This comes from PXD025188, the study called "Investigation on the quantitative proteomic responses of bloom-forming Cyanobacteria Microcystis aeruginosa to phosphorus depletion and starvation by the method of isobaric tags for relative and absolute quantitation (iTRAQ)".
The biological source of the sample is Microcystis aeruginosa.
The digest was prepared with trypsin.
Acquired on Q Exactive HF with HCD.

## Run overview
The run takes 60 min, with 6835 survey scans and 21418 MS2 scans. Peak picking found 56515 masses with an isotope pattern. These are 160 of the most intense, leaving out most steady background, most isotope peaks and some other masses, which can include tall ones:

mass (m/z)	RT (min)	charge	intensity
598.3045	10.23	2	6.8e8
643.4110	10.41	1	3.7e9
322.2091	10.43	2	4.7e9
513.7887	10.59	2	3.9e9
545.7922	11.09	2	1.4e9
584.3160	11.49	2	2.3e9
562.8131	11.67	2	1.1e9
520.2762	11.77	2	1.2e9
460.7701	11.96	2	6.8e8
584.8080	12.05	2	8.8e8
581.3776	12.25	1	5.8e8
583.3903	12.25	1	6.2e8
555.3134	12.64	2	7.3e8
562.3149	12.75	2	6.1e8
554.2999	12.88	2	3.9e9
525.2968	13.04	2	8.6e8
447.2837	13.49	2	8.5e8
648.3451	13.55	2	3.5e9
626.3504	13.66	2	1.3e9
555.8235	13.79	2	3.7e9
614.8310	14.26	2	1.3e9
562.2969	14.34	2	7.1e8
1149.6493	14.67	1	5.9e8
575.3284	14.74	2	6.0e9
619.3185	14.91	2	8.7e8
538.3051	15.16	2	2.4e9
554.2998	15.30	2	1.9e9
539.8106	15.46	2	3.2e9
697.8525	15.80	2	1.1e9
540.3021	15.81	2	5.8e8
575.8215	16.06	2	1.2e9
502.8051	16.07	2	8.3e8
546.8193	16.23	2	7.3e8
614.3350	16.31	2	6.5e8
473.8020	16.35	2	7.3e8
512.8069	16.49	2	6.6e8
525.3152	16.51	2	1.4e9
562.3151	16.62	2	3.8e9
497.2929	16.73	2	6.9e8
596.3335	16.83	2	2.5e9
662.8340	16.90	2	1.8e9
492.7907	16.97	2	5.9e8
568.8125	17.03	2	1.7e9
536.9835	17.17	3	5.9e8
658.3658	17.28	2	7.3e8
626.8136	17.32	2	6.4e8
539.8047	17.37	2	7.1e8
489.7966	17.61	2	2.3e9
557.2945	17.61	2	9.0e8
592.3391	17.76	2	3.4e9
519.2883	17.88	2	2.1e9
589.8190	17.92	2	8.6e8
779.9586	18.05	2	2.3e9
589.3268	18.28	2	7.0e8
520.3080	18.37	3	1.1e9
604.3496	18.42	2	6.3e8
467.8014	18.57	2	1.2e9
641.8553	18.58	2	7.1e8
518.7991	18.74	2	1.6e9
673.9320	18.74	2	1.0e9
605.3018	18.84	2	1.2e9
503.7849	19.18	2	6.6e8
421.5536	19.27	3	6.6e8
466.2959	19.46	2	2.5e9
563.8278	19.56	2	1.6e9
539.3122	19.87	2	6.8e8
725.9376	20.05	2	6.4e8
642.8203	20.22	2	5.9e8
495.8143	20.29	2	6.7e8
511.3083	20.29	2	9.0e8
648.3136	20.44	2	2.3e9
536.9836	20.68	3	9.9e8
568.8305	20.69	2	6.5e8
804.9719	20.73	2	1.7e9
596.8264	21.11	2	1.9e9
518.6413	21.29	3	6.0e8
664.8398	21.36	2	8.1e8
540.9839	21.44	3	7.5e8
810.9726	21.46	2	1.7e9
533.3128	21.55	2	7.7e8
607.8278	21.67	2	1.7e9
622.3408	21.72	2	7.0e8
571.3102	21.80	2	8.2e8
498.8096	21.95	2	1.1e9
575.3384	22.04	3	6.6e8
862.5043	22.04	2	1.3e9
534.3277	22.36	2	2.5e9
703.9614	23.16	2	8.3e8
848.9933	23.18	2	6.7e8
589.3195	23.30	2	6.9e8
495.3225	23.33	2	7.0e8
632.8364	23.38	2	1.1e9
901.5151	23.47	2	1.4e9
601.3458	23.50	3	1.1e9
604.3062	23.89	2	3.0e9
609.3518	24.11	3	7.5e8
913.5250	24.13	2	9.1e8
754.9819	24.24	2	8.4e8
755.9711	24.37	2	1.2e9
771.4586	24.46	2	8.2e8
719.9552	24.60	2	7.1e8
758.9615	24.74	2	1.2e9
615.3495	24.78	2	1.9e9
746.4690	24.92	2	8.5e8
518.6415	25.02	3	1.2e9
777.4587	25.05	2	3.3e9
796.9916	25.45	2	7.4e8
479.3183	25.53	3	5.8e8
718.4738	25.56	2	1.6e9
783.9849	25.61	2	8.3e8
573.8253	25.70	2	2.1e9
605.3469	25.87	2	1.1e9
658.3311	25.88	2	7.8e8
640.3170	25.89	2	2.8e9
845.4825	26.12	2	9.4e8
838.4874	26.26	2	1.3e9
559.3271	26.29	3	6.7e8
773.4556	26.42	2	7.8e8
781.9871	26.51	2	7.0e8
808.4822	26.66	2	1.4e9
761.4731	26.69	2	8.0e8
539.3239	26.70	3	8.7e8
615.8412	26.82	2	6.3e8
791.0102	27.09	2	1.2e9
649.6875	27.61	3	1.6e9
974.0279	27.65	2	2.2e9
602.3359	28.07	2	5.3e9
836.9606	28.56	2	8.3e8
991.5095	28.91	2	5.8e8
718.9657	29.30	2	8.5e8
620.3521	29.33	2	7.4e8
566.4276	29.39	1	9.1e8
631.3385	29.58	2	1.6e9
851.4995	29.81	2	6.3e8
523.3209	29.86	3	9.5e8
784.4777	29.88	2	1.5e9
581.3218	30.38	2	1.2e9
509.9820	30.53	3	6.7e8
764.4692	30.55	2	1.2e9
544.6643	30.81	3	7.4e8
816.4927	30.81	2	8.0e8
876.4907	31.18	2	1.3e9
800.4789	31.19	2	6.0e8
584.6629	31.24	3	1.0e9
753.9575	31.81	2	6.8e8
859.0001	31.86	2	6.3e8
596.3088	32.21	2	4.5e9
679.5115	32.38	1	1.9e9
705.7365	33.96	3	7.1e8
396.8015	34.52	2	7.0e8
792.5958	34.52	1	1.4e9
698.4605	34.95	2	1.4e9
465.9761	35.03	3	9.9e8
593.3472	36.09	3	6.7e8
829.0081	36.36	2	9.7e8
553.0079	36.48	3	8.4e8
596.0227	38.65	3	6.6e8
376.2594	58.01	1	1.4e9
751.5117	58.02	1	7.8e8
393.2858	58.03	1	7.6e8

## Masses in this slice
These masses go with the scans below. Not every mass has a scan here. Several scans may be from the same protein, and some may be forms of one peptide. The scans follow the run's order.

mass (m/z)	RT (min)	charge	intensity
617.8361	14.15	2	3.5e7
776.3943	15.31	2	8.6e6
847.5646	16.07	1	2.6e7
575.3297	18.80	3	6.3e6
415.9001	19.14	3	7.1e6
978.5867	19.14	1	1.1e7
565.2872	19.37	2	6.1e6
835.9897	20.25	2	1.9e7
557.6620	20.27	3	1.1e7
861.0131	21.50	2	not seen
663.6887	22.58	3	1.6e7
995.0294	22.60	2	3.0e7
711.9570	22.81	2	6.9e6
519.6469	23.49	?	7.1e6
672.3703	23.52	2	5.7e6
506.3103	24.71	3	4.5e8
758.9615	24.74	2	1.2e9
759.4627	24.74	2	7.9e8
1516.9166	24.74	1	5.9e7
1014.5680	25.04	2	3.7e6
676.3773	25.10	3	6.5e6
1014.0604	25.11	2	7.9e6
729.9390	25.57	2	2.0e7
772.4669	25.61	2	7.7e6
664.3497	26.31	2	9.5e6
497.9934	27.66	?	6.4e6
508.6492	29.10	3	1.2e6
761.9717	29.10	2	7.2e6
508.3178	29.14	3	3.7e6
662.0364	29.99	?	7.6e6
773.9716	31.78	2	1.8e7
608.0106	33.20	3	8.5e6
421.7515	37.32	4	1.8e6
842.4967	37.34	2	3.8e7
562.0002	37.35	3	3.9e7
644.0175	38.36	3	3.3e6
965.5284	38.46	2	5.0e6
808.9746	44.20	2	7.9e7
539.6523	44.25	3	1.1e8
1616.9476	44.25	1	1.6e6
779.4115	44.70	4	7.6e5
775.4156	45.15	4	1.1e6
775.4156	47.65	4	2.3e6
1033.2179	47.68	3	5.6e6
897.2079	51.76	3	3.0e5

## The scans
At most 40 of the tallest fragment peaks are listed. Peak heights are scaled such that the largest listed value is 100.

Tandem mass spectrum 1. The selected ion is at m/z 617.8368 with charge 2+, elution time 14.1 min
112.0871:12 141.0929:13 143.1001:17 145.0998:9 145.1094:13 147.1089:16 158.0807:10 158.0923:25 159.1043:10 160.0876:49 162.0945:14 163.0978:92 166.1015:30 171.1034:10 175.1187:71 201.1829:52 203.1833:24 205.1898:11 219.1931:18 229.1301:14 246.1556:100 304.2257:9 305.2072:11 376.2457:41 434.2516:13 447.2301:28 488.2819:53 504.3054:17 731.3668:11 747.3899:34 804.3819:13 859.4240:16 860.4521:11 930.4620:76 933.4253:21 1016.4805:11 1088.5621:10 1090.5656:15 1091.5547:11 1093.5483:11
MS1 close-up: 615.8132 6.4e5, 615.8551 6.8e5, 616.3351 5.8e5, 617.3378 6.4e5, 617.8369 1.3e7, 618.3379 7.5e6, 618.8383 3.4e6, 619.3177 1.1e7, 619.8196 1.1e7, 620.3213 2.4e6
Likeliest peptide: [iTRAQ8plex]-AQQDIEAR (98%)
Marked peaks:
mz,ion
112.09,imm(R-NH3)
158.09,y1-NH3
175.12,y1
229.13,y2-NH3
246.16,y2
376.25,b1
488.28,y4
504.31,b2
731.37,y6
747.39,b4
859.42,y7

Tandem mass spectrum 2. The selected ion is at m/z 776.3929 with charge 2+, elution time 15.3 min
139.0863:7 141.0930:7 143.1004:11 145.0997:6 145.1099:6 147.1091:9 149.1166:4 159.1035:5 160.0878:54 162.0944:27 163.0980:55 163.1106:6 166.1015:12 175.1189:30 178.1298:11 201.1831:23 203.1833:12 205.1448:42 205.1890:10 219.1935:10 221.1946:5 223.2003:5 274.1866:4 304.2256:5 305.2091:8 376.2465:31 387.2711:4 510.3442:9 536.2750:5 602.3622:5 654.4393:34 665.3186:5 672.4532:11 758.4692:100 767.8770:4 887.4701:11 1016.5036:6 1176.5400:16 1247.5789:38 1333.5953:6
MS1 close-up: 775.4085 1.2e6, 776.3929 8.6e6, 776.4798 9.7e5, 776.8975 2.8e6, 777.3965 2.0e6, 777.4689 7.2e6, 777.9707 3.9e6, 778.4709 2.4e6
Likeliest peptide: [iTRAQ8plex]-AC[Carbamidomethyl]EGNNSQLVR (99%)
Marked peaks:
mz,ion
175.12,y1
274.19,y2
305.21,tag ion
376.25,b1
387.27,y3
536.28,b2
602.36,y5
665.32,b3
767.88,precursor-NH3++
887.47,y8
1016.50,y9
1176.54,y10

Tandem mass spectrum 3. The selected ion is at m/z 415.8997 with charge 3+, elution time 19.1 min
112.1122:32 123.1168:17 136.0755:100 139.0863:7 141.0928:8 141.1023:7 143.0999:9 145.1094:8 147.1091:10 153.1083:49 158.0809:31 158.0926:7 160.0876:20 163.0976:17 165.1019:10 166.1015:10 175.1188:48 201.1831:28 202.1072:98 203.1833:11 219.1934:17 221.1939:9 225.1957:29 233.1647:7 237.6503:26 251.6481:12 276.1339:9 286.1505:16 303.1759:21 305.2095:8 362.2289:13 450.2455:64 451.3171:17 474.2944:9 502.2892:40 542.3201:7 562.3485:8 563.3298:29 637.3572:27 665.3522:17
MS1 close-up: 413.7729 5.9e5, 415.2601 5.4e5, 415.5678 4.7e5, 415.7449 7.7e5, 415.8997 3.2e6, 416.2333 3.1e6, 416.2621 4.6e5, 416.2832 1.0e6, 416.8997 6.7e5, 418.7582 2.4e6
Likeliest peptide: [iTRAQ8plex]-GTGYLFQR (99%)
Marked peaks:
mz,ion
136.08,imm(Y)
158.09,y1-NH3
175.12,y1
286.15,y2-NH3
303.18,y2
305.21,tag ion
450.25,y3
502.29,b3-H2O
563.33,y4
665.35,b4-H2O

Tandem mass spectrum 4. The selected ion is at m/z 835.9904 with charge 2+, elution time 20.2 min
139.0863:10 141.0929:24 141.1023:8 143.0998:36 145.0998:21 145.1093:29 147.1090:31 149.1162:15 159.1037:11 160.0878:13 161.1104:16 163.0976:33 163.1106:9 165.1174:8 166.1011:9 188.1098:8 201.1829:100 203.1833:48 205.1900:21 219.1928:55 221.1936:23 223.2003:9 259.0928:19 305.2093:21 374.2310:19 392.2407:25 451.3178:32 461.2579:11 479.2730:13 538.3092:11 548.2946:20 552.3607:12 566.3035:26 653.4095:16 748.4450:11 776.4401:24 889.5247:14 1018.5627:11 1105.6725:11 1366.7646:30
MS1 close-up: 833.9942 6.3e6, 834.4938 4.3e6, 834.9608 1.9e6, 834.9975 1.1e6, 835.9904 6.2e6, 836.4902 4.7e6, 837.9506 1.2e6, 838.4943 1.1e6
Likeliest peptide: [iTRAQ8plex]-SSSPILETTK[iTRAQ8plex] (99%)
Marked peaks:
mz,ion
305.21,tag ion
392.24,b1
451.32,y1
461.26,b2-H2O
479.27,b2
538.31,a3
548.29,b3-H2O
552.36,y2
566.30,b3
653.41,y3
748.45,a5
776.44,b5
889.52,b6
1018.56,b7
1105.67,y7

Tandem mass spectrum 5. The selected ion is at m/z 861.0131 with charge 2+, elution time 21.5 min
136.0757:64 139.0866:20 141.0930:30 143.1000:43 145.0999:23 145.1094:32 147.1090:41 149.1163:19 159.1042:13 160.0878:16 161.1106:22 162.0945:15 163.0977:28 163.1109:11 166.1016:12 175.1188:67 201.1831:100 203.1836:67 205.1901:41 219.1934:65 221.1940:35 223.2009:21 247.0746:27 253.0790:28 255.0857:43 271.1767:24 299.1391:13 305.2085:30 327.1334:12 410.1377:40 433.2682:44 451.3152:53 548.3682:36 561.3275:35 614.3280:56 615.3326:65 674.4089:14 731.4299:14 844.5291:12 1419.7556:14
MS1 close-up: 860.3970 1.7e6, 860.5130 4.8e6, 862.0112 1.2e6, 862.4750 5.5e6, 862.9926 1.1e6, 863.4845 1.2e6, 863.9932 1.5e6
Likeliest peptide: [iTRAQ8plex]-QQIGLVDNPK[iTRAQ8plex] at M+1 (98%)
Marked peaks:
mz,ion
305.21,tag ion
433.27,b1
451.32,y1
548.37,y2
561.33,b2
674.41,b3
731.43,b4

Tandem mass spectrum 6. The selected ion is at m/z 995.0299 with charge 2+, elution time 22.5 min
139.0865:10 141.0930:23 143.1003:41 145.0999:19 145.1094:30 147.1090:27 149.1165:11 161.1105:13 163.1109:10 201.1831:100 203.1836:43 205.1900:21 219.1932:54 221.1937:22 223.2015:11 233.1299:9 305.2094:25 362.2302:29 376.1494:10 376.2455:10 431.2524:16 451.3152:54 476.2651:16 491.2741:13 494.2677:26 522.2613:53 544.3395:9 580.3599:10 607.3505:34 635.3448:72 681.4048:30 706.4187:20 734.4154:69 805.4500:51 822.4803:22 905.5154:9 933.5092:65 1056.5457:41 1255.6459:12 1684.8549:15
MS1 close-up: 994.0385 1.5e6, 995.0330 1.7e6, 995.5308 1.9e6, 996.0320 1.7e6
Likeliest peptide: [iTRAQ8plex]-GC[Carbamidomethyl]LVAQPYDTEK[iTRAQ8plex] (99%)
Marked peaks:
mz,ion
305.21,tag ion
362.23,b1
376.15,int PYD
451.32,y1
494.27,a2
522.26,b2
580.36,y2
607.35,a3
635.34,b3
681.40,y3
706.42,a4
734.42,b4
805.45,b5
905.52,a6
933.51,b6
1056.55,y6
1255.65,y8

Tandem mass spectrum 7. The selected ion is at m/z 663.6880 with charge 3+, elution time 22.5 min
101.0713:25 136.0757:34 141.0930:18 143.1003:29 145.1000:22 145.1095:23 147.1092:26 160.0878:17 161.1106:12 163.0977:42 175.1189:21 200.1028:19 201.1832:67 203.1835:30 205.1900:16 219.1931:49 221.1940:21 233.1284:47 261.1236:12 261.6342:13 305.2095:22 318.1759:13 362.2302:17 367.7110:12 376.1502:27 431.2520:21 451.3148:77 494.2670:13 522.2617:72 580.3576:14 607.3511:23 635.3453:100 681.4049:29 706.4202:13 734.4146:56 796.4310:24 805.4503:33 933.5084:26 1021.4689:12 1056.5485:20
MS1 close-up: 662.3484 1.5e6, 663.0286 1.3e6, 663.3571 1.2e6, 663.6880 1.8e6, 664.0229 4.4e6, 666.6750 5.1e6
The same neutral mass as scan 6, at another charge and at about the same time. The peaks in common include scan 6's b3, b4, b5, b6, y1, y2, y3 and y6.
Likeliest peptide: [iTRAQ8plex]-GC[Carbamidomethyl]LVAQPYDTEK[iTRAQ8plex] (99%)
Marked peaks:
mz,ion
101.07,imm(Q)
136.08,imm(Y)
200.10,int AQ
233.13,int PY-CO
261.12,int PY
305.21,tag ion
362.23,b1
376.15,int PYD
451.31,y1
494.27,a2
522.26,b2
580.36,y2
607.35,a3
635.35,b3
681.40,y3
706.42,a4
734.41,b4
796.43,y4
805.45,b5
933.51,b6
1056.55,y6

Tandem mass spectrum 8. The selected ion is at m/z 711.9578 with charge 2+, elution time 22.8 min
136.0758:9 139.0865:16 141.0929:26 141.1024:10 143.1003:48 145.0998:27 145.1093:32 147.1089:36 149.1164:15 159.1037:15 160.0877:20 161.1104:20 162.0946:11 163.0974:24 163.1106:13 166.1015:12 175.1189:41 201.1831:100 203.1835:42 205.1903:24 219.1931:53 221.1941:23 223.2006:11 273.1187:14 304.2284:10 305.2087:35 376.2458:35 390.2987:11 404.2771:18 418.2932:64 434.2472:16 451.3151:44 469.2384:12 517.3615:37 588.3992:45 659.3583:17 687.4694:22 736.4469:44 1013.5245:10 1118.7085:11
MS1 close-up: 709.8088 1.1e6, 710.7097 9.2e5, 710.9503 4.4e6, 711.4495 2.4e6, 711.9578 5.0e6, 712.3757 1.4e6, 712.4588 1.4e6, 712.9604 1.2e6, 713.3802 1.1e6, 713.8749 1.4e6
Likeliest peptide: [iTRAQ8plex]-LVAVPSTK[iTRAQ8plex] (65%)
Marked peaks:
mz,ion
305.21,tag ion
390.30,a1
418.29,b1
451.32,y1
517.36,b2
588.40,b3
687.47,b4
736.45,y4

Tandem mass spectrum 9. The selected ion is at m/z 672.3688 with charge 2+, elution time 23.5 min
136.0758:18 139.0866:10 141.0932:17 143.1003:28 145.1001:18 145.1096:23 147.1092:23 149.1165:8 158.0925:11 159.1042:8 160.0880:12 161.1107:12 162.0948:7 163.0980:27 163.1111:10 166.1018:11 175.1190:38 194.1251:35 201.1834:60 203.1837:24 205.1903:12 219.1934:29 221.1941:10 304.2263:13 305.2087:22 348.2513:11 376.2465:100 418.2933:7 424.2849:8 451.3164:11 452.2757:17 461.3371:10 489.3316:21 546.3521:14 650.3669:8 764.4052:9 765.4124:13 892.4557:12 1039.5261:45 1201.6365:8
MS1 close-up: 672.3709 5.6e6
Likeliest peptide: [iTRAQ8plex]-FQNAYQLR (99%)
Marked peaks:
mz,ion
136.08,imm(Y)
158.09,y1-NH3
175.12,y1
305.21,tag ion
424.28,a1
452.28,b1
650.37,y5
764.41,y6
765.41,b4
892.46,y7
1039.53,b6-NH3

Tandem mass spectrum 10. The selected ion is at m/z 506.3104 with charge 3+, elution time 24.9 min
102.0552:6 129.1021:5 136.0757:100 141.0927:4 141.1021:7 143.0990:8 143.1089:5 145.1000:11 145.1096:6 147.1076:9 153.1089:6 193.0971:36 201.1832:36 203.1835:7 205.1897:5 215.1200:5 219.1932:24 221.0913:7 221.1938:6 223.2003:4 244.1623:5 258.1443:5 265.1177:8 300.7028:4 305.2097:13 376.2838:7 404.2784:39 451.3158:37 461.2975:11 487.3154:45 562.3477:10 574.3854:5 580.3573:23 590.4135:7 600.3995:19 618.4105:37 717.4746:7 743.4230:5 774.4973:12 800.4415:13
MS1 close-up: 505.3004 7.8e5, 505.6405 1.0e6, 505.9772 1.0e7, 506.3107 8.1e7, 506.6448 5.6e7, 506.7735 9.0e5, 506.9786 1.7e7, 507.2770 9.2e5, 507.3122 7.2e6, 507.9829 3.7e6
Likeliest peptide: [iTRAQ8plex]-VTLVGYEK[iTRAQ8plex] (99%)
Marked peaks:
mz,ion
102.06,imm(E)
136.08,imm(Y)
193.10,int GY-CO
221.09,int GY
305.21,tag ion
376.28,a1
404.28,b1
451.32,y1
487.32,b2-H2O
562.35,y2-H2O
580.36,y2
590.41,a3
600.40,b3-H2O
618.41,b3
717.47,b4
743.42,y3
774.50,b5
800.44,y4

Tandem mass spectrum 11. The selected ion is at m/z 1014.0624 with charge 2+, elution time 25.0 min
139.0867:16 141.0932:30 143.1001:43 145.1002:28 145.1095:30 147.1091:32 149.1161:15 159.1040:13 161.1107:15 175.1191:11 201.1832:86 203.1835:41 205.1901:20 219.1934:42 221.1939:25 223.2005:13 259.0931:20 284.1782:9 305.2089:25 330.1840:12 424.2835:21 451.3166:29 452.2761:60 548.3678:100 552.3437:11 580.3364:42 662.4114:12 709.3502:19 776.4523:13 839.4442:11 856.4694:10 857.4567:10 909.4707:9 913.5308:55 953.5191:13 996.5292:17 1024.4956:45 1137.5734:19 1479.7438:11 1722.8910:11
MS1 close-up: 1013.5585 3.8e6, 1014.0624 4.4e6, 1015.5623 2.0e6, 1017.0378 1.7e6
Likeliest peptide: [iTRAQ8plex]-FQGSGQDLLNNPK[iTRAQ8plex] at M+1 (99%)
Marked peaks:
mz,ion
305.21,tag ion
424.28,a1
451.32,y1
452.28,b1
548.37,y2
552.34,a2
580.34,b2
662.41,y3
776.45,y4
909.47,b6
1024.50,b7
1137.57,b8

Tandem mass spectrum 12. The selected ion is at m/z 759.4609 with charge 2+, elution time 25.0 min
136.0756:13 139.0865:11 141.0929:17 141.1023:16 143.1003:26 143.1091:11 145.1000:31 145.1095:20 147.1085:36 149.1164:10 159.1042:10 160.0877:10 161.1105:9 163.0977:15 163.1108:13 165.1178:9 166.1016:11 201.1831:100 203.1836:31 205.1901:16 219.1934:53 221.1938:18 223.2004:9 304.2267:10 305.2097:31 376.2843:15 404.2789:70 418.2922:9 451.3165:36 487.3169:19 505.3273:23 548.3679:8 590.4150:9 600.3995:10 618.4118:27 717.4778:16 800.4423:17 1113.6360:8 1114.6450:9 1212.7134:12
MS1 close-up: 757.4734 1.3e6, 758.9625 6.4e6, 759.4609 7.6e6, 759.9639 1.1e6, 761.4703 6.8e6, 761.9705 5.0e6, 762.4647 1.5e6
Likeliest peptide: [iTRAQ8plex]-VTLVGYEK[iTRAQ8plex] at M+1 (98%)
Marked peaks:
mz,ion
136.08,imm(Y)
305.21,tag ion
376.28,a1
404.28,b1
451.32,y1
487.32,b2-H2O
505.33,b2
590.42,a3
600.40,b3-H2O
618.41,b3
717.48,b4
800.44,y4
1113.64,y7
1114.65,y7 iso1

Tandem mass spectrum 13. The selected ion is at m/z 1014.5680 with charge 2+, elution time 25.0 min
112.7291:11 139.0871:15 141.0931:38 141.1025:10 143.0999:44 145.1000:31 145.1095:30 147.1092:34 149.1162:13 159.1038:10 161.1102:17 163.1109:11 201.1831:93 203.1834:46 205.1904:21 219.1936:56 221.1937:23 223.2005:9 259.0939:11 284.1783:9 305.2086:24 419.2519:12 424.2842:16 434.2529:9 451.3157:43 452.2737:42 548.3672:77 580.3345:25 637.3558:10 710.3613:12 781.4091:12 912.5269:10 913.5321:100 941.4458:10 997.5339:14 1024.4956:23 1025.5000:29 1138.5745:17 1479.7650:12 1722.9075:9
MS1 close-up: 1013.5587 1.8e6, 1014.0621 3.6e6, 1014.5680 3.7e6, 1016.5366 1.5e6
Likeliest peptide: [iTRAQ8plex]-FQGSGQDLLNNPK[iTRAQ8plex] at M+2 (95%)
Marked peaks:
mz,ion
305.21,tag ion
424.28,a1
451.32,y1
452.27,b1
548.37,y2
580.33,b2
637.36,b3
781.41,b5
1024.50,b7
1025.50,b7 iso1

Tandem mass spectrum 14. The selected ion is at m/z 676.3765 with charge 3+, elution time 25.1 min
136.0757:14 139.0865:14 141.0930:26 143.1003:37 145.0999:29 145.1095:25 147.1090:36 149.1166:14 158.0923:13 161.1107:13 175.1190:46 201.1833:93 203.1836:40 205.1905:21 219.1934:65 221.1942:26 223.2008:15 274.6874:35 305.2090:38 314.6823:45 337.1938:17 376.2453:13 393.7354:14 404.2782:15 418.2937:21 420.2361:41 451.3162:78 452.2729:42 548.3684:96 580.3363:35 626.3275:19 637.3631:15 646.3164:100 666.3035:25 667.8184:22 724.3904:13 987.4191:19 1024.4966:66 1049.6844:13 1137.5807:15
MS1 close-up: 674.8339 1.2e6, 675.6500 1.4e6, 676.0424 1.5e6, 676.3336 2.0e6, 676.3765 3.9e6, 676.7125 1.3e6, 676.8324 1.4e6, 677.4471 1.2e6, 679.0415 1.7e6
Likeliest peptide: [iTRAQ8plex]-FQGSGQDLLNNPK[iTRAQ8plex] at M+1 (90%); [iTRAQ8plex]-FQGSGQDLLNN[Deamidated]PK[iTRAQ8plex] (10%)
A deamidated peptide is hard to tell from a heavier isotope of the unmodified one.
Marked peaks (best match):
mz,ion
274.69,y2++
305.21,tag ion
451.32,y1
548.37,y2
580.34,b2
637.36,b3
724.39,b4
1024.50,b7
1137.58,b8

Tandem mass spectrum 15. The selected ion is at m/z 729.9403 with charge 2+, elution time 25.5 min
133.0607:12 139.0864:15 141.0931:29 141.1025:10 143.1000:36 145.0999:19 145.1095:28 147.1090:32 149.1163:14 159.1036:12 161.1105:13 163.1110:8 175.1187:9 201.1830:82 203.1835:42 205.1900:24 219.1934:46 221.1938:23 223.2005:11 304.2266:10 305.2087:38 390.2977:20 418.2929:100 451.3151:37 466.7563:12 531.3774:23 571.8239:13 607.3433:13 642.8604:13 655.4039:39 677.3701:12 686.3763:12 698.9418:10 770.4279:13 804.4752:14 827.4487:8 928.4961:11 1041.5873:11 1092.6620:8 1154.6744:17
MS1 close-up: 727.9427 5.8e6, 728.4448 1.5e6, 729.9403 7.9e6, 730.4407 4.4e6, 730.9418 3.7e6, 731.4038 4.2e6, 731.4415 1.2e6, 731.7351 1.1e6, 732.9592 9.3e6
Likeliest peptide: [iTRAQ8plex]-IITGN[Deamidated]GFK[iTRAQ8plex] (99%)
Marked peaks:
mz,ion
305.21,tag ion
390.30,a1
418.29,b1
451.32,y1
531.38,b2
655.40,y3
770.43,y4
804.48,b5
827.45,y5
928.50,y6
1041.59,y7

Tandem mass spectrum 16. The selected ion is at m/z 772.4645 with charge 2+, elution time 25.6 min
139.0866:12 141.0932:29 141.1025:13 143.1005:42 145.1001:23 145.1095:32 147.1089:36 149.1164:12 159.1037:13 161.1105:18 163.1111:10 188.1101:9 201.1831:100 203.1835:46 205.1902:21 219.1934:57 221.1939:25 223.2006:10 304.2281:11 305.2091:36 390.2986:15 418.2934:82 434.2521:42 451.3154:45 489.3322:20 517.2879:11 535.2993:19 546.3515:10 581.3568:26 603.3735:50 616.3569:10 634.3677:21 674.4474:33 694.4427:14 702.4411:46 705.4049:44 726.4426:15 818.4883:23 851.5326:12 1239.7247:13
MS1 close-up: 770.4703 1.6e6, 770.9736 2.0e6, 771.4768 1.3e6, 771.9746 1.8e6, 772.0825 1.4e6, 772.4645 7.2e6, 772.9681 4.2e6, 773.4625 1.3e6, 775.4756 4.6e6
Likeliest peptide: [iTRAQ8plex]-ETVAIFQK[iTRAQ8plex] (99%)
Marked peaks:
mz,ion
305.21,tag ion
434.25,b1
451.32,y1
517.29,b2-H2O
535.30,b2
616.36,b3-H2O
634.37,b3
705.40,b4
726.44,y3
818.49,b5

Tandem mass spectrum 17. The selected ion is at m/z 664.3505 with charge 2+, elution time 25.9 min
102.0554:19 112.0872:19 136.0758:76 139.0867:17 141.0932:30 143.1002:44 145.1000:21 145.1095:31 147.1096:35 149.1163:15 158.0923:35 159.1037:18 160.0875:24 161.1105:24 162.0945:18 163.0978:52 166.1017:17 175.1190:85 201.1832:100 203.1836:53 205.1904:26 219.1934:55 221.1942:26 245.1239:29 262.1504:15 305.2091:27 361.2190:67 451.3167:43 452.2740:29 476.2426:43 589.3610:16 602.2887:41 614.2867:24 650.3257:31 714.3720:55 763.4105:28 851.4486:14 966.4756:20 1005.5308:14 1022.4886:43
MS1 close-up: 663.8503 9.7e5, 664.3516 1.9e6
Likeliest peptide: [iTRAQ8plex]-GNLFDDVSR at M+1 (99%)
Marked peaks:
mz,ion
112.09,imm(R-NH3)
158.09,y1-NH3
175.12,y1
245.12,y2-NH3
262.15,y2
361.22,y3
476.24,y4
589.36,b3
851.45,b5
966.48,b6

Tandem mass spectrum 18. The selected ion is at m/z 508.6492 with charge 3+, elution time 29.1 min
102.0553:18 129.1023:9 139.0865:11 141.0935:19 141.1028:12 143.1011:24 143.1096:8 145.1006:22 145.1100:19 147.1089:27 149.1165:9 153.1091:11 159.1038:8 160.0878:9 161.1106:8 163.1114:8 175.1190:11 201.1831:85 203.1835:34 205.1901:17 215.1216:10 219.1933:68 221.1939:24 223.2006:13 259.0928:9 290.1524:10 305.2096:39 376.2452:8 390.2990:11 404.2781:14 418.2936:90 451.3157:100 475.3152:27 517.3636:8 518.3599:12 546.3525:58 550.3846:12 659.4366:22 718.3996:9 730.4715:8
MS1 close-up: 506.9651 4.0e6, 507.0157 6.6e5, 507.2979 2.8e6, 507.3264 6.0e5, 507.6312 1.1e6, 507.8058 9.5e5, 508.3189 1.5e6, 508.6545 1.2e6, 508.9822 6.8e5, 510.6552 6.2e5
Likeliest peptide: [iTRAQ8plex]-LGAIANEVK[iTRAQ8plex] at M+1 (90%); [iTRAQ8plex]-LGAIAN[Deamidated]EVK[iTRAQ8plex] (10%)
A deamidated peptide is hard to tell from a heavier isotope of the unmodified one.
Marked peaks (best match):
mz,ion
102.06,imm(E)
305.21,tag ion
390.30,a1
418.29,b1
451.32,y1
475.32,b2
518.36,a3
546.35,b3
550.38,y2
659.44,b4
730.47,b5

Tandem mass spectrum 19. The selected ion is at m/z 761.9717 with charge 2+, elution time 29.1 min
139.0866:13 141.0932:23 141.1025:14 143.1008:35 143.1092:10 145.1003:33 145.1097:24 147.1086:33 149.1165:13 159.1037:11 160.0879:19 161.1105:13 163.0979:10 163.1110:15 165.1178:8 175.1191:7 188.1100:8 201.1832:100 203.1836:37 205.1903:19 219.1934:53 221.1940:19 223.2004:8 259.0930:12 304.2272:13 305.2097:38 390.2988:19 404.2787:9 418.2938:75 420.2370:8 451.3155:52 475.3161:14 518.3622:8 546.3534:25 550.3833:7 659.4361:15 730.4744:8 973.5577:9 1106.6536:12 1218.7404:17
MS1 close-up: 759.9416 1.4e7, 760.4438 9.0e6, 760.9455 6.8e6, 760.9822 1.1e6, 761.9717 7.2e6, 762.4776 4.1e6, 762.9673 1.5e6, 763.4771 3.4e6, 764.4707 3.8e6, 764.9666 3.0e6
Likeliest peptide: [iTRAQ8plex]-LGAIANEVK[iTRAQ8plex] (99%)
Marked peaks:
mz,ion
305.21,tag ion
390.30,a1
418.29,b1
451.32,y1
475.32,b2
518.36,a3
546.35,b3
550.38,y2
659.44,b4
730.47,b5
973.56,b7

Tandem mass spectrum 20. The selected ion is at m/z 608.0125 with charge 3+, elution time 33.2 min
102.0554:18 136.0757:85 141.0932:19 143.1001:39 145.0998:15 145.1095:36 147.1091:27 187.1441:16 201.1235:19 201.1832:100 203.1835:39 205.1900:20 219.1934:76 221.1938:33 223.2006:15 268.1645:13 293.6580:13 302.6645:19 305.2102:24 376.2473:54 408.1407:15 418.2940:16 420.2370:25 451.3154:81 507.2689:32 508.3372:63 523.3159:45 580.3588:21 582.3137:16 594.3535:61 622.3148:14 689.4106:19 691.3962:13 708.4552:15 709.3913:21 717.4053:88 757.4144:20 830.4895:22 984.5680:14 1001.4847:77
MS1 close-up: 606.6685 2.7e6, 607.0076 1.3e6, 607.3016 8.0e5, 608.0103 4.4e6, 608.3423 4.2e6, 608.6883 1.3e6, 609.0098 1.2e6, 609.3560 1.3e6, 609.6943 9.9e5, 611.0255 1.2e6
Likeliest peptide: [iTRAQ8plex]-AFAYEDIVTGK[iTRAQ8plex] (99%)
Marked peaks:
mz,ion
102.06,imm(E)
136.08,imm(Y)
305.21,tag ion
376.25,b1
408.14,int YED
451.32,y1
508.34,y2
523.32,b2
594.35,b3
708.46,y4
757.41,b4
1001.48,b6

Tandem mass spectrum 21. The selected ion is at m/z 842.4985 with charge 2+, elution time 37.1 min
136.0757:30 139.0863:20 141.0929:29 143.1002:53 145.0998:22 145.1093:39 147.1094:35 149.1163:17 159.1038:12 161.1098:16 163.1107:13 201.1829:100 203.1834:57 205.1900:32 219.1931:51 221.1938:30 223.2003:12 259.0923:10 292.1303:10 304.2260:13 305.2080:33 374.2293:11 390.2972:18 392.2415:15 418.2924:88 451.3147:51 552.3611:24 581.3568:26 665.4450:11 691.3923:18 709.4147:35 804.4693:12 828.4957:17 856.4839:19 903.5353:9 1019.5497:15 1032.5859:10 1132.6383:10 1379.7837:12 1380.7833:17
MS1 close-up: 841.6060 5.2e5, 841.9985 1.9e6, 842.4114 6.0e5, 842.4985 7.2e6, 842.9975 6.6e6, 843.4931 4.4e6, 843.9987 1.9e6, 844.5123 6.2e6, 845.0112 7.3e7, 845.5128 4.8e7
Likeliest peptide: [iTRAQ8plex]-LYQFYLTK[iTRAQ8plex] (99%)
Marked peaks:
mz,ion
136.08,imm(Y)
390.30,a1
418.29,b1
451.31,y1
552.36,y2
581.36,b2
665.45,y3
709.41,b3
856.48,b4
1019.55,b5
1132.64,b6

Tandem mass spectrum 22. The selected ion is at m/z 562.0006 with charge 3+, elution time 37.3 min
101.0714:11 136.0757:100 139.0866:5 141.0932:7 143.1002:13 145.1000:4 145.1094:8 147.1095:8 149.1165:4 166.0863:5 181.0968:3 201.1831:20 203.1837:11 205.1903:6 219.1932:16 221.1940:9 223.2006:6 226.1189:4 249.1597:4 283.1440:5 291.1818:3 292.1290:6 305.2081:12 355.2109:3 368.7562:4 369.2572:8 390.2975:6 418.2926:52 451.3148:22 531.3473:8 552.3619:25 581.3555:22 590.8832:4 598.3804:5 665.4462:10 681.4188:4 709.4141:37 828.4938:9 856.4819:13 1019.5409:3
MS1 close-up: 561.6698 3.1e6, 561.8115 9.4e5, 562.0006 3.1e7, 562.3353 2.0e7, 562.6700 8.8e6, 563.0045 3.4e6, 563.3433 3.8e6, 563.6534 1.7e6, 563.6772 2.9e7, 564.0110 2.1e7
Same neutral mass as scan 21, at another charge and at about the same time. The peaks in common include scan 21's b1, b2, b3, b4, b5, y1, y2 and y3.
Likeliest peptide: [iTRAQ8plex]-LYQFYLTK[iTRAQ8plex] (99%)
Marked peaks:
mz,ion
101.07,imm(Q)
136.08,imm(Y)
292.13,int YQ
305.21,tag ion
390.30,a1
418.29,b1
451.31,y1
552.36,y2
581.36,b2
665.45,y3
681.42,a3
709.41,b3
856.48,b4
1019.54,b5

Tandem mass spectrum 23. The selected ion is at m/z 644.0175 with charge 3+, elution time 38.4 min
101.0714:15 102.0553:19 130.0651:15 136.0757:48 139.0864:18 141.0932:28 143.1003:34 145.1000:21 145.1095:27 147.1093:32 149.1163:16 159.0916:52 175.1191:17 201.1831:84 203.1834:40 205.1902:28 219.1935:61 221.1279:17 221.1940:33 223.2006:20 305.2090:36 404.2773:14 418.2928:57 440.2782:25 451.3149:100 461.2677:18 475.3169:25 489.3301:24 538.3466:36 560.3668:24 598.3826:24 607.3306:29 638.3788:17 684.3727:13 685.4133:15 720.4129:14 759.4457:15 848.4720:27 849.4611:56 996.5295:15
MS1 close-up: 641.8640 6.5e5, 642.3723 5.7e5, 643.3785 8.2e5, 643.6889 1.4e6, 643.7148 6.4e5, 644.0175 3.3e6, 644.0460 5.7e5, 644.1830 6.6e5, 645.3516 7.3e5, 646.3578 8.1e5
Likeliest peptide: [iTRAQ8plex]-TNSIEFFTFSK[iTRAQ8plex] at M+1 (99%)
Marked peaks:
mz,ion
102.06,imm(E)
305.21,tag ion
451.31,y1
538.35,y2
607.33,b3
685.41,y3
720.41,b4
849.46,b5
996.53,b6

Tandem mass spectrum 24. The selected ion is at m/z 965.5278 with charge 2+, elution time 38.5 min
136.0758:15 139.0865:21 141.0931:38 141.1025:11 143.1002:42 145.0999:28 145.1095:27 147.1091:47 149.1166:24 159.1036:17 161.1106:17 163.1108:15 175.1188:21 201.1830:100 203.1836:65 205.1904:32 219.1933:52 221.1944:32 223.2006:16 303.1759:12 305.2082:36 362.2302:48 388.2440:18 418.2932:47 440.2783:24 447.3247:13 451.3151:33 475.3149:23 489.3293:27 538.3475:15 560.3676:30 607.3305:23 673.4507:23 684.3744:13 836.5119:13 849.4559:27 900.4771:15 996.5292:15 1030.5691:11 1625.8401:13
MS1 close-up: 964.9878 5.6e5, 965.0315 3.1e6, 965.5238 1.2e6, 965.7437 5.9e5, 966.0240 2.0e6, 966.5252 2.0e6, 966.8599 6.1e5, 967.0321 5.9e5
Likeliest peptide: [iTRAQ8plex]-TNSIEFFTFSK[iTRAQ8plex] at M+1 (80%)
Marked peaks:
mz,ion
305.21,tag ion
451.32,y1
538.35,y2
607.33,b3
849.46,b5
996.53,b6

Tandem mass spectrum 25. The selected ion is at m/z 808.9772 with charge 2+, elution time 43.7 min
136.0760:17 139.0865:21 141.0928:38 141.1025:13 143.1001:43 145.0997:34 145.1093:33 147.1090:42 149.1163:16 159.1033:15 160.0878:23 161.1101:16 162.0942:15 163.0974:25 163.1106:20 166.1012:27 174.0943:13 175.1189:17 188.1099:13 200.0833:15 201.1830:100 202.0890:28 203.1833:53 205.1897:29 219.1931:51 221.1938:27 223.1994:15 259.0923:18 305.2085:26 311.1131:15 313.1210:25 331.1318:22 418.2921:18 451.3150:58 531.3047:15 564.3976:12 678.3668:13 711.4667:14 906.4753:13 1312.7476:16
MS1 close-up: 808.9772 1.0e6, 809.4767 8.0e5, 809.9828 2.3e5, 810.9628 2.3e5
Likeliest peptide: [iTRAQ8plex]-PEFLDFLK[iTRAQ8plex] (90%)
Marked peaks:
mz,ion
305.21,tag ion
451.32,y1
531.30,b2
564.40,y2
678.37,b3
711.47,y3
906.48,b5

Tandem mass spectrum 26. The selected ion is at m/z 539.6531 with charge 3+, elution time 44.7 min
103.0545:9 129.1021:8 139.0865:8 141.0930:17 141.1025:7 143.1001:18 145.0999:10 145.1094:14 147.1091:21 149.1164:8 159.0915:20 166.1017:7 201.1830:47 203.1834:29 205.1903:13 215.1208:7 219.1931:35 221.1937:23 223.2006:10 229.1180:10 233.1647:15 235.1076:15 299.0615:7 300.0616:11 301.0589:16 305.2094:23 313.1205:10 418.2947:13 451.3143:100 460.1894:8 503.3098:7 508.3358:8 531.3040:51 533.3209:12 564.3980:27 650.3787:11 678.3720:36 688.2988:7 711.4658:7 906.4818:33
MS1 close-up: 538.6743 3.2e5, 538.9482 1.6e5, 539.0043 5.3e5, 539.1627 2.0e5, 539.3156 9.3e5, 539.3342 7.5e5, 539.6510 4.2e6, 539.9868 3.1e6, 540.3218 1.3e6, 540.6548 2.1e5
Same neutral mass as scan 25, in a different charge state. Shared peaks include that scan's b2, b3, b5, y1, y2 and y3.
Likeliest peptide: [iTRAQ8plex]-PEFLDFLK[iTRAQ8plex] (99%)
Marked peaks:
mz,ion
305.21,tag ion
451.31,y1
503.31,a2
531.30,b2
564.40,y2
650.38,a3
678.37,b3
711.47,y3
906.48,b5

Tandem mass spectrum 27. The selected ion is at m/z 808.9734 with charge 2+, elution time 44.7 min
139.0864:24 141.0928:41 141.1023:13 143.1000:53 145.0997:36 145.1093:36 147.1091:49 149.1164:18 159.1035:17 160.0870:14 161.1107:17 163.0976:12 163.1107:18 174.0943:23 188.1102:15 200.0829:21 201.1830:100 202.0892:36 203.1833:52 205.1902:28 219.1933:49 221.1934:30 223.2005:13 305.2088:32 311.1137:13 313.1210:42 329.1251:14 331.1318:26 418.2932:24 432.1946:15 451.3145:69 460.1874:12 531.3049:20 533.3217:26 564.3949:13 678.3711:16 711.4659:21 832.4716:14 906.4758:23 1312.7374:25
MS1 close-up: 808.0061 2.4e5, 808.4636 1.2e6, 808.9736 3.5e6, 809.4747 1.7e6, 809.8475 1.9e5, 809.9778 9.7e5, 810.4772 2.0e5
Same neutral mass as scan 26, in a different charge state and at about the same time. Recurring here: scan 26's b2, b3, b5, y1, y2 and y3.
Likeliest peptide: [iTRAQ8plex]-PEFLDFLK[iTRAQ8plex] (90%)
Marked peaks:
mz,ion
305.21,tag ion
451.31,y1
531.30,b2
564.39,y2
678.37,b3
711.47,y3
906.48,b5

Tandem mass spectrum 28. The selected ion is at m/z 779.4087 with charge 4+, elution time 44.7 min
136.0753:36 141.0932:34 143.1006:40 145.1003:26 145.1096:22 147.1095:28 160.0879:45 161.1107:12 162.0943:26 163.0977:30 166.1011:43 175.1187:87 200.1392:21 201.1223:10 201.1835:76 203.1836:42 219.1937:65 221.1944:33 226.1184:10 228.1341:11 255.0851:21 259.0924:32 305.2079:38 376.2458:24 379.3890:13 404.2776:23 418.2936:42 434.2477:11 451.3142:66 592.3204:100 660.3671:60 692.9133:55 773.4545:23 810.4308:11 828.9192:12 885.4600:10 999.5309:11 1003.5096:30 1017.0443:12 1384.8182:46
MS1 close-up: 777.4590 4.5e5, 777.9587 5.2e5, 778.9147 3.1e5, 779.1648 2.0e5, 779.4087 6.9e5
Likeliest peptide: [iTRAQ8plex]-TADPM[Oxidation]PMLRPPELLN[Deamidated]IDDIGTVIDR at M+1 (40%); [iTRAQ8plex]-TADPM[Oxidation]PMLRPPELLNIDDIGTVIDR at M+2 (30%); [iTRAQ8plex]-TADPMPM[Oxidation]LRPPELLNIDDIGTVIDR at M+2 (20%)
Marked peaks (best match):
mz,ion
175.12,y1
592.32,b3
660.37,y6
773.45,y7
828.92,b12++
885.46,b13++
999.53,b15++
1003.51,y9
1017.04,y18-NH3++

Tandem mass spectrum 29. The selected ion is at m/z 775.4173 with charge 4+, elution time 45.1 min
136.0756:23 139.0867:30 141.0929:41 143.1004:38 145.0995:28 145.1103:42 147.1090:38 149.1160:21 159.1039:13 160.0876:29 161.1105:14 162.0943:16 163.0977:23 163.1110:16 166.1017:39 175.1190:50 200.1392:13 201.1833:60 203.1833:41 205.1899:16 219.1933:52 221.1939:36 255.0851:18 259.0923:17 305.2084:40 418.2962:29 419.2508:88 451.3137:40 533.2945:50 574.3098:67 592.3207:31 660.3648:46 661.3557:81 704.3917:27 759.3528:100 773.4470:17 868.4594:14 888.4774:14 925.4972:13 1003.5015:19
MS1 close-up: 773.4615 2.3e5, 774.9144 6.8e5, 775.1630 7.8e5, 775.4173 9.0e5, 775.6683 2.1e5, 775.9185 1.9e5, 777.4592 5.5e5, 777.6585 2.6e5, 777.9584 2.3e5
Likeliest peptide: [iTRAQ8plex]-TADPMPMLRPPELLNIDDIGTVIDR at M+2 (85%)
Marked peaks:
mz,ion
175.12,y1
574.31,b3-H2O
592.32,b3
660.36,y6
773.45,y7
868.46,b13-H2O++
888.48,y8
925.50,b14-NH3++
1003.50,y9

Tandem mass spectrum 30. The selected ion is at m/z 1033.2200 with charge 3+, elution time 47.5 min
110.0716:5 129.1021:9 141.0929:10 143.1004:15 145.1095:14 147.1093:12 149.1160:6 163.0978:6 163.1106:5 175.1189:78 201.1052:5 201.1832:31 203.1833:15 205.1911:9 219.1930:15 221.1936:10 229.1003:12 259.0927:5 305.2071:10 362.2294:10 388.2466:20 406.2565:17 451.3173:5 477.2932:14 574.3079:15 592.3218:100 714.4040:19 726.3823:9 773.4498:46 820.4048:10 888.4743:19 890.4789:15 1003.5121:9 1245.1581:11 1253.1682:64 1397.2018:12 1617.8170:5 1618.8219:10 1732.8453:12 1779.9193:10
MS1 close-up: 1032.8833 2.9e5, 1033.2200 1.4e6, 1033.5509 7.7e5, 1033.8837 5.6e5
Likeliest peptide: [iTRAQ8plex]-TADPMPMLRPPELLNIDDIGTVIDR at M+1 (90%)
Marked peaks:
mz,ion
175.12,y1
201.11,int PM-CO
229.10,int PM
406.26,b1
477.29,b2
574.31,b3-H2O
592.32,b3
773.45,y7
820.40,b5
888.47,y8
890.48,y16++
1003.51,y9
1253.17,y22++
1779.92,y16

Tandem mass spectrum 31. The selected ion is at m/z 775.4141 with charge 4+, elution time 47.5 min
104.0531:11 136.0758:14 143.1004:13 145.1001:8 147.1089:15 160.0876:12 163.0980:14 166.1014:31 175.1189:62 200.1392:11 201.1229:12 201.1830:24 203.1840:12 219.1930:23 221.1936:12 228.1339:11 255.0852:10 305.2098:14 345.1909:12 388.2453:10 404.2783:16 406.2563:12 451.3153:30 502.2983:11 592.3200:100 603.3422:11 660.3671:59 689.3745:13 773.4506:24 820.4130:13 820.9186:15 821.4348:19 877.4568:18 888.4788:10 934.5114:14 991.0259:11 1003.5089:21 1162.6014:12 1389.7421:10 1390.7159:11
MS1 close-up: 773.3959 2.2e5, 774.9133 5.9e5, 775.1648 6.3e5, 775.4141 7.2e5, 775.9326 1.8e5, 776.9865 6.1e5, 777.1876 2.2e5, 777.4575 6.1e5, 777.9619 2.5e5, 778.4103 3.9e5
Likeliest peptide: [iTRAQ8plex]-TADPMPMLRPPELLNIDDIGTVIDR at M+2 (99%)
Marked peaks:
mz,ion
104.05,imm(M)
175.12,y1
200.14,int LN-CO
201.12,int TV
228.13,int LN
305.21,tag ion
406.26,b1
502.30,y4
592.32,b3
603.34,y5
660.37,y6
689.37,b4
773.45,y7
820.41,b5
820.92,b12++
877.46,b13++
888.48,y8
991.03,b15++
1003.51,y9
1162.60,b18++

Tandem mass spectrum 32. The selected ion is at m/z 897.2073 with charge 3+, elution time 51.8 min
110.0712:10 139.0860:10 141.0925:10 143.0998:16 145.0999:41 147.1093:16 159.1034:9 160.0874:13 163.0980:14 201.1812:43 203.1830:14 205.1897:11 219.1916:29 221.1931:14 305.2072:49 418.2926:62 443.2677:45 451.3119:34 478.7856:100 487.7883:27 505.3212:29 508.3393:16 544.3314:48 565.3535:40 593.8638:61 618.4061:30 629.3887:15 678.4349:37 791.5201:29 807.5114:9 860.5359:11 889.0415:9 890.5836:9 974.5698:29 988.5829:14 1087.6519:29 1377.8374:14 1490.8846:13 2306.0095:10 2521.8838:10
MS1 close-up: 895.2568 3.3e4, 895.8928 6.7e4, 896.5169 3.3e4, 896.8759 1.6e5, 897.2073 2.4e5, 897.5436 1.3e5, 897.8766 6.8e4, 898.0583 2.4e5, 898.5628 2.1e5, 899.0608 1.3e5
Likeliest peptide: [iTRAQ8plex]-SLPTVTALVAAVAGN[Deamidated]QVILNK[iTRAQ8plex] at M+1 (55%); [iTRAQ8plex]-SLPTVTALVAAVAGNQVILNK[iTRAQ8plex] at M+2 (20%); [iTRAQ8plex]-SLPTVTALVAAVAGNQ[Deamidated]VILNK[iTRAQ8plex] at M+1 (15%)
A deamidated peptide is hard to tell from a heavier isotope of the unmodified one.
Marked peaks (best match):
mz,ion
305.21,tag ion
451.31,y1
505.32,b2
565.35,y2
678.43,y3
791.52,y4
890.58,y5
974.57,b7
1087.65,b8

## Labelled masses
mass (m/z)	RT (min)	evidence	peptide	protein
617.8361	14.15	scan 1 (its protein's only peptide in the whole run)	[iTRAQ8plex]-AQQDIEAR	hemA (rests on one peptide)
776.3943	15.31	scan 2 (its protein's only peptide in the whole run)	[iTRAQ8plex]-AC[Carbamidomethyl]EGNNSQLVR	Ankyrin repeat domain-containing protein 50 (B0JTI1) (rests on one peptide)
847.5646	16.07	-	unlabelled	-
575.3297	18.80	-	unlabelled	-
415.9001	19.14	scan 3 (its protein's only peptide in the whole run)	[iTRAQ8plex]-GTGYLFQR	Probable transcriptional regulator ycf27 (B0JG33) (rests on one peptide)
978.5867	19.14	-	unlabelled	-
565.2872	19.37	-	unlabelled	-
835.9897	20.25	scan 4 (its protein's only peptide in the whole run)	[iTRAQ8plex]-SSSPILETTK[iTRAQ8plex]	Cell envelope-related transcriptional attenuator (B0JMV8) (rests on one peptide)
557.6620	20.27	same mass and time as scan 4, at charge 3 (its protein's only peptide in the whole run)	[iTRAQ8plex]-SSSPILETTK[iTRAQ8plex]	Cell envelope-related transcriptional attenuator (B0JMV8) (rests on one peptide)
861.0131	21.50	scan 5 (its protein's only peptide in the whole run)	[iTRAQ8plex]-QQIGLVDNPK[iTRAQ8plex] at M+1	PUA domain-containing protein (B0JSY5) (rests on one peptide)
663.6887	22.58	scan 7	[iTRAQ8plex]-GC[Carbamidomethyl]LVAQPYDTEK[iTRAQ8plex]	glyQ
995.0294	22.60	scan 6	[iTRAQ8plex]-GC[Carbamidomethyl]LVAQPYDTEK[iTRAQ8plex]	glyQ
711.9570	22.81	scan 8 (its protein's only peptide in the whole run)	[iTRAQ8plex]-LVAVPSTK[iTRAQ8plex] (uncertain)	rsmA, if the peptide is right (rests on one peptide)
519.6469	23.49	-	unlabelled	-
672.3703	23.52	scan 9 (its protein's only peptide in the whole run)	[iTRAQ8plex]-FQNAYQLR	PUA domain-containing protein (B0JSY5) (rests on one peptide)
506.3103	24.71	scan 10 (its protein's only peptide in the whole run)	[iTRAQ8plex]-VTLVGYEK[iTRAQ8plex]	ccmK1 (rests on one peptide)
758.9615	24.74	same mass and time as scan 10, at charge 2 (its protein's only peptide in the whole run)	[iTRAQ8plex]-VTLVGYEK[iTRAQ8plex]	ccmK1 (rests on one peptide)
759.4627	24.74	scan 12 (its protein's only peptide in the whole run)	[iTRAQ8plex]-VTLVGYEK[iTRAQ8plex] at M+1	ccmK1 (rests on one peptide)
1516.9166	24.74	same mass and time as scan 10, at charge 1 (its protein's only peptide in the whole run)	[iTRAQ8plex]-VTLVGYEK[iTRAQ8plex]	ccmK1 (rests on one peptide)
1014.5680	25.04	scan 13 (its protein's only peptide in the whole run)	[iTRAQ8plex]-FQGSGQDLLNNPK[iTRAQ8plex] at M+2	Amino acid transport ATP-binding protein (B0JFI0) (rests on one peptide)
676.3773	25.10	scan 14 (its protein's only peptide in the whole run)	[iTRAQ8plex]-FQGSGQDLLNNPK[iTRAQ8plex] at M+1	Amino acid transport ATP-binding protein (B0JFI0) (rests on one peptide)
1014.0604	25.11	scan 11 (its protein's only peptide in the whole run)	[iTRAQ8plex]-FQGSGQDLLNNPK[iTRAQ8plex] at M+1	Amino acid transport ATP-binding protein (B0JFI0) (rests on one peptide)
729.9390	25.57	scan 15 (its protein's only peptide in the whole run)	[iTRAQ8plex]-IITGN[Deamidated]GFK[iTRAQ8plex]	Curli production assembly/transport component (B0JU00) (rests on one peptide)
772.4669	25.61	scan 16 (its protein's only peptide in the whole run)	[iTRAQ8plex]-ETVAIFQK[iTRAQ8plex]	Aspartate transaminase (B0JHU7) (rests on one peptide)
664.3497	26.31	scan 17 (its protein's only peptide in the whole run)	[iTRAQ8plex]-GNLFDDVSR at M+1	TIGR04376 family protein (B0JJK2) (rests on one peptide)
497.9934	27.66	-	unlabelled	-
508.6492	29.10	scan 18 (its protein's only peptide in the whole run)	[iTRAQ8plex]-LGAIANEVK[iTRAQ8plex] at M+1	pheS (rests on one peptide)
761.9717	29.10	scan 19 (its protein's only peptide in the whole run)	[iTRAQ8plex]-LGAIANEVK[iTRAQ8plex]	pheS (rests on one peptide)
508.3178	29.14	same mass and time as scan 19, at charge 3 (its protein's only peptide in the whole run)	[iTRAQ8plex]-LGAIANEVK[iTRAQ8plex]	pheS (rests on one peptide)
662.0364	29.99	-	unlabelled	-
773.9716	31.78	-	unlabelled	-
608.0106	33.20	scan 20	[iTRAQ8plex]-AFAYEDIVTGK[iTRAQ8plex]	Uncharacterized protein (B0JMW8)
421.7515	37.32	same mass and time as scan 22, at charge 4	[iTRAQ8plex]-LYQFYLTK[iTRAQ8plex]	Uncharacterized protein (B0JMW8)
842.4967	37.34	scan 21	[iTRAQ8plex]-LYQFYLTK[iTRAQ8plex]	Uncharacterized protein (B0JMW8)
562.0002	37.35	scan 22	[iTRAQ8plex]-LYQFYLTK[iTRAQ8plex]	Uncharacterized protein (B0JMW8)
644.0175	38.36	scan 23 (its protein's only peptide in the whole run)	[iTRAQ8plex]-TNSIEFFTFSK[iTRAQ8plex] at M+1	Aspartate transaminase (B0JHU7) (rests on one peptide)
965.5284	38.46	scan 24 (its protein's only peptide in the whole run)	[iTRAQ8plex]-TNSIEFFTFSK[iTRAQ8plex] at M+1 (uncertain)	Aspartate transaminase (B0JHU7), if the peptide is right (rests on one peptide)
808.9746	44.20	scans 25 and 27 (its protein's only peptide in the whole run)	[iTRAQ8plex]-PEFLDFLK[iTRAQ8plex]	Antibiotic biosynthesis monooxygenase (B0JMU7) (rests on one peptide)
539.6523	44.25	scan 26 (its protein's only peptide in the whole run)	[iTRAQ8plex]-PEFLDFLK[iTRAQ8plex]	Antibiotic biosynthesis monooxygenase (B0JMU7) (rests on one peptide)
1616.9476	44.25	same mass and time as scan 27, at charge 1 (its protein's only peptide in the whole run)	[iTRAQ8plex]-PEFLDFLK[iTRAQ8plex]	Antibiotic biosynthesis monooxygenase (B0JMU7) (rests on one peptide)
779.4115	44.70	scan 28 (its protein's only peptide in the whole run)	[iTRAQ8plex]-TADPM[Oxidation]PMLRPPELLN[Deamidated]IDDIGTVIDR at M+1 (modification uncertain)	Uncharacterized protein (B0JUV6) (rests on one peptide)
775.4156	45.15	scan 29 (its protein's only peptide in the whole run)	[iTRAQ8plex]-TADPMPMLRPPELLNIDDIGTVIDR at M+2	Uncharacterized protein (B0JUV6) (rests on one peptide)
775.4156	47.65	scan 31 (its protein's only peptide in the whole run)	[iTRAQ8plex]-TADPMPMLRPPELLNIDDIGTVIDR at M+2	Uncharacterized protein (B0JUV6) (rests on one peptide)
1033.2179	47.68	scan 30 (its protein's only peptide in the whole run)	[iTRAQ8plex]-TADPMPMLRPPELLNIDDIGTVIDR at M+1	Uncharacterized protein (B0JUV6) (rests on one peptide)
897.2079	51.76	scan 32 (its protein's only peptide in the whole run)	[iTRAQ8plex]-SLPTVTALVAAVAGN[Deamidated]QVILNK[iTRAQ8plex] at M+1 (uncertain)	Curli production assembly/transport component (B0JU00) (rests on one peptide)

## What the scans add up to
- Scans 5 and 9: 2 peptides of PUA domain-containing protein (MAE_12070, B0JSY5). These scans cover residues 83-100 of its 394 residues.
- Scans 15 and 32: 2 peptides of Curli production assembly/transport component (MAE_13660, B0JU00). These scans cover residues 243-263 and 317-324 of its 333 residues.
- Scans 16 and 23: 2 peptides of Aspartate transaminase (MAE_56870, B0JHU7). These scans cover residues 232-242 and 296-303 of its 392 residues. Scan 24 may belong here too.
- Scans 20, 21 and 22: 2 peptides of Uncharacterized protein (MAE_03100, B0JMW8). These scans cover residues 80-90 and 165-172 of its 406 residues.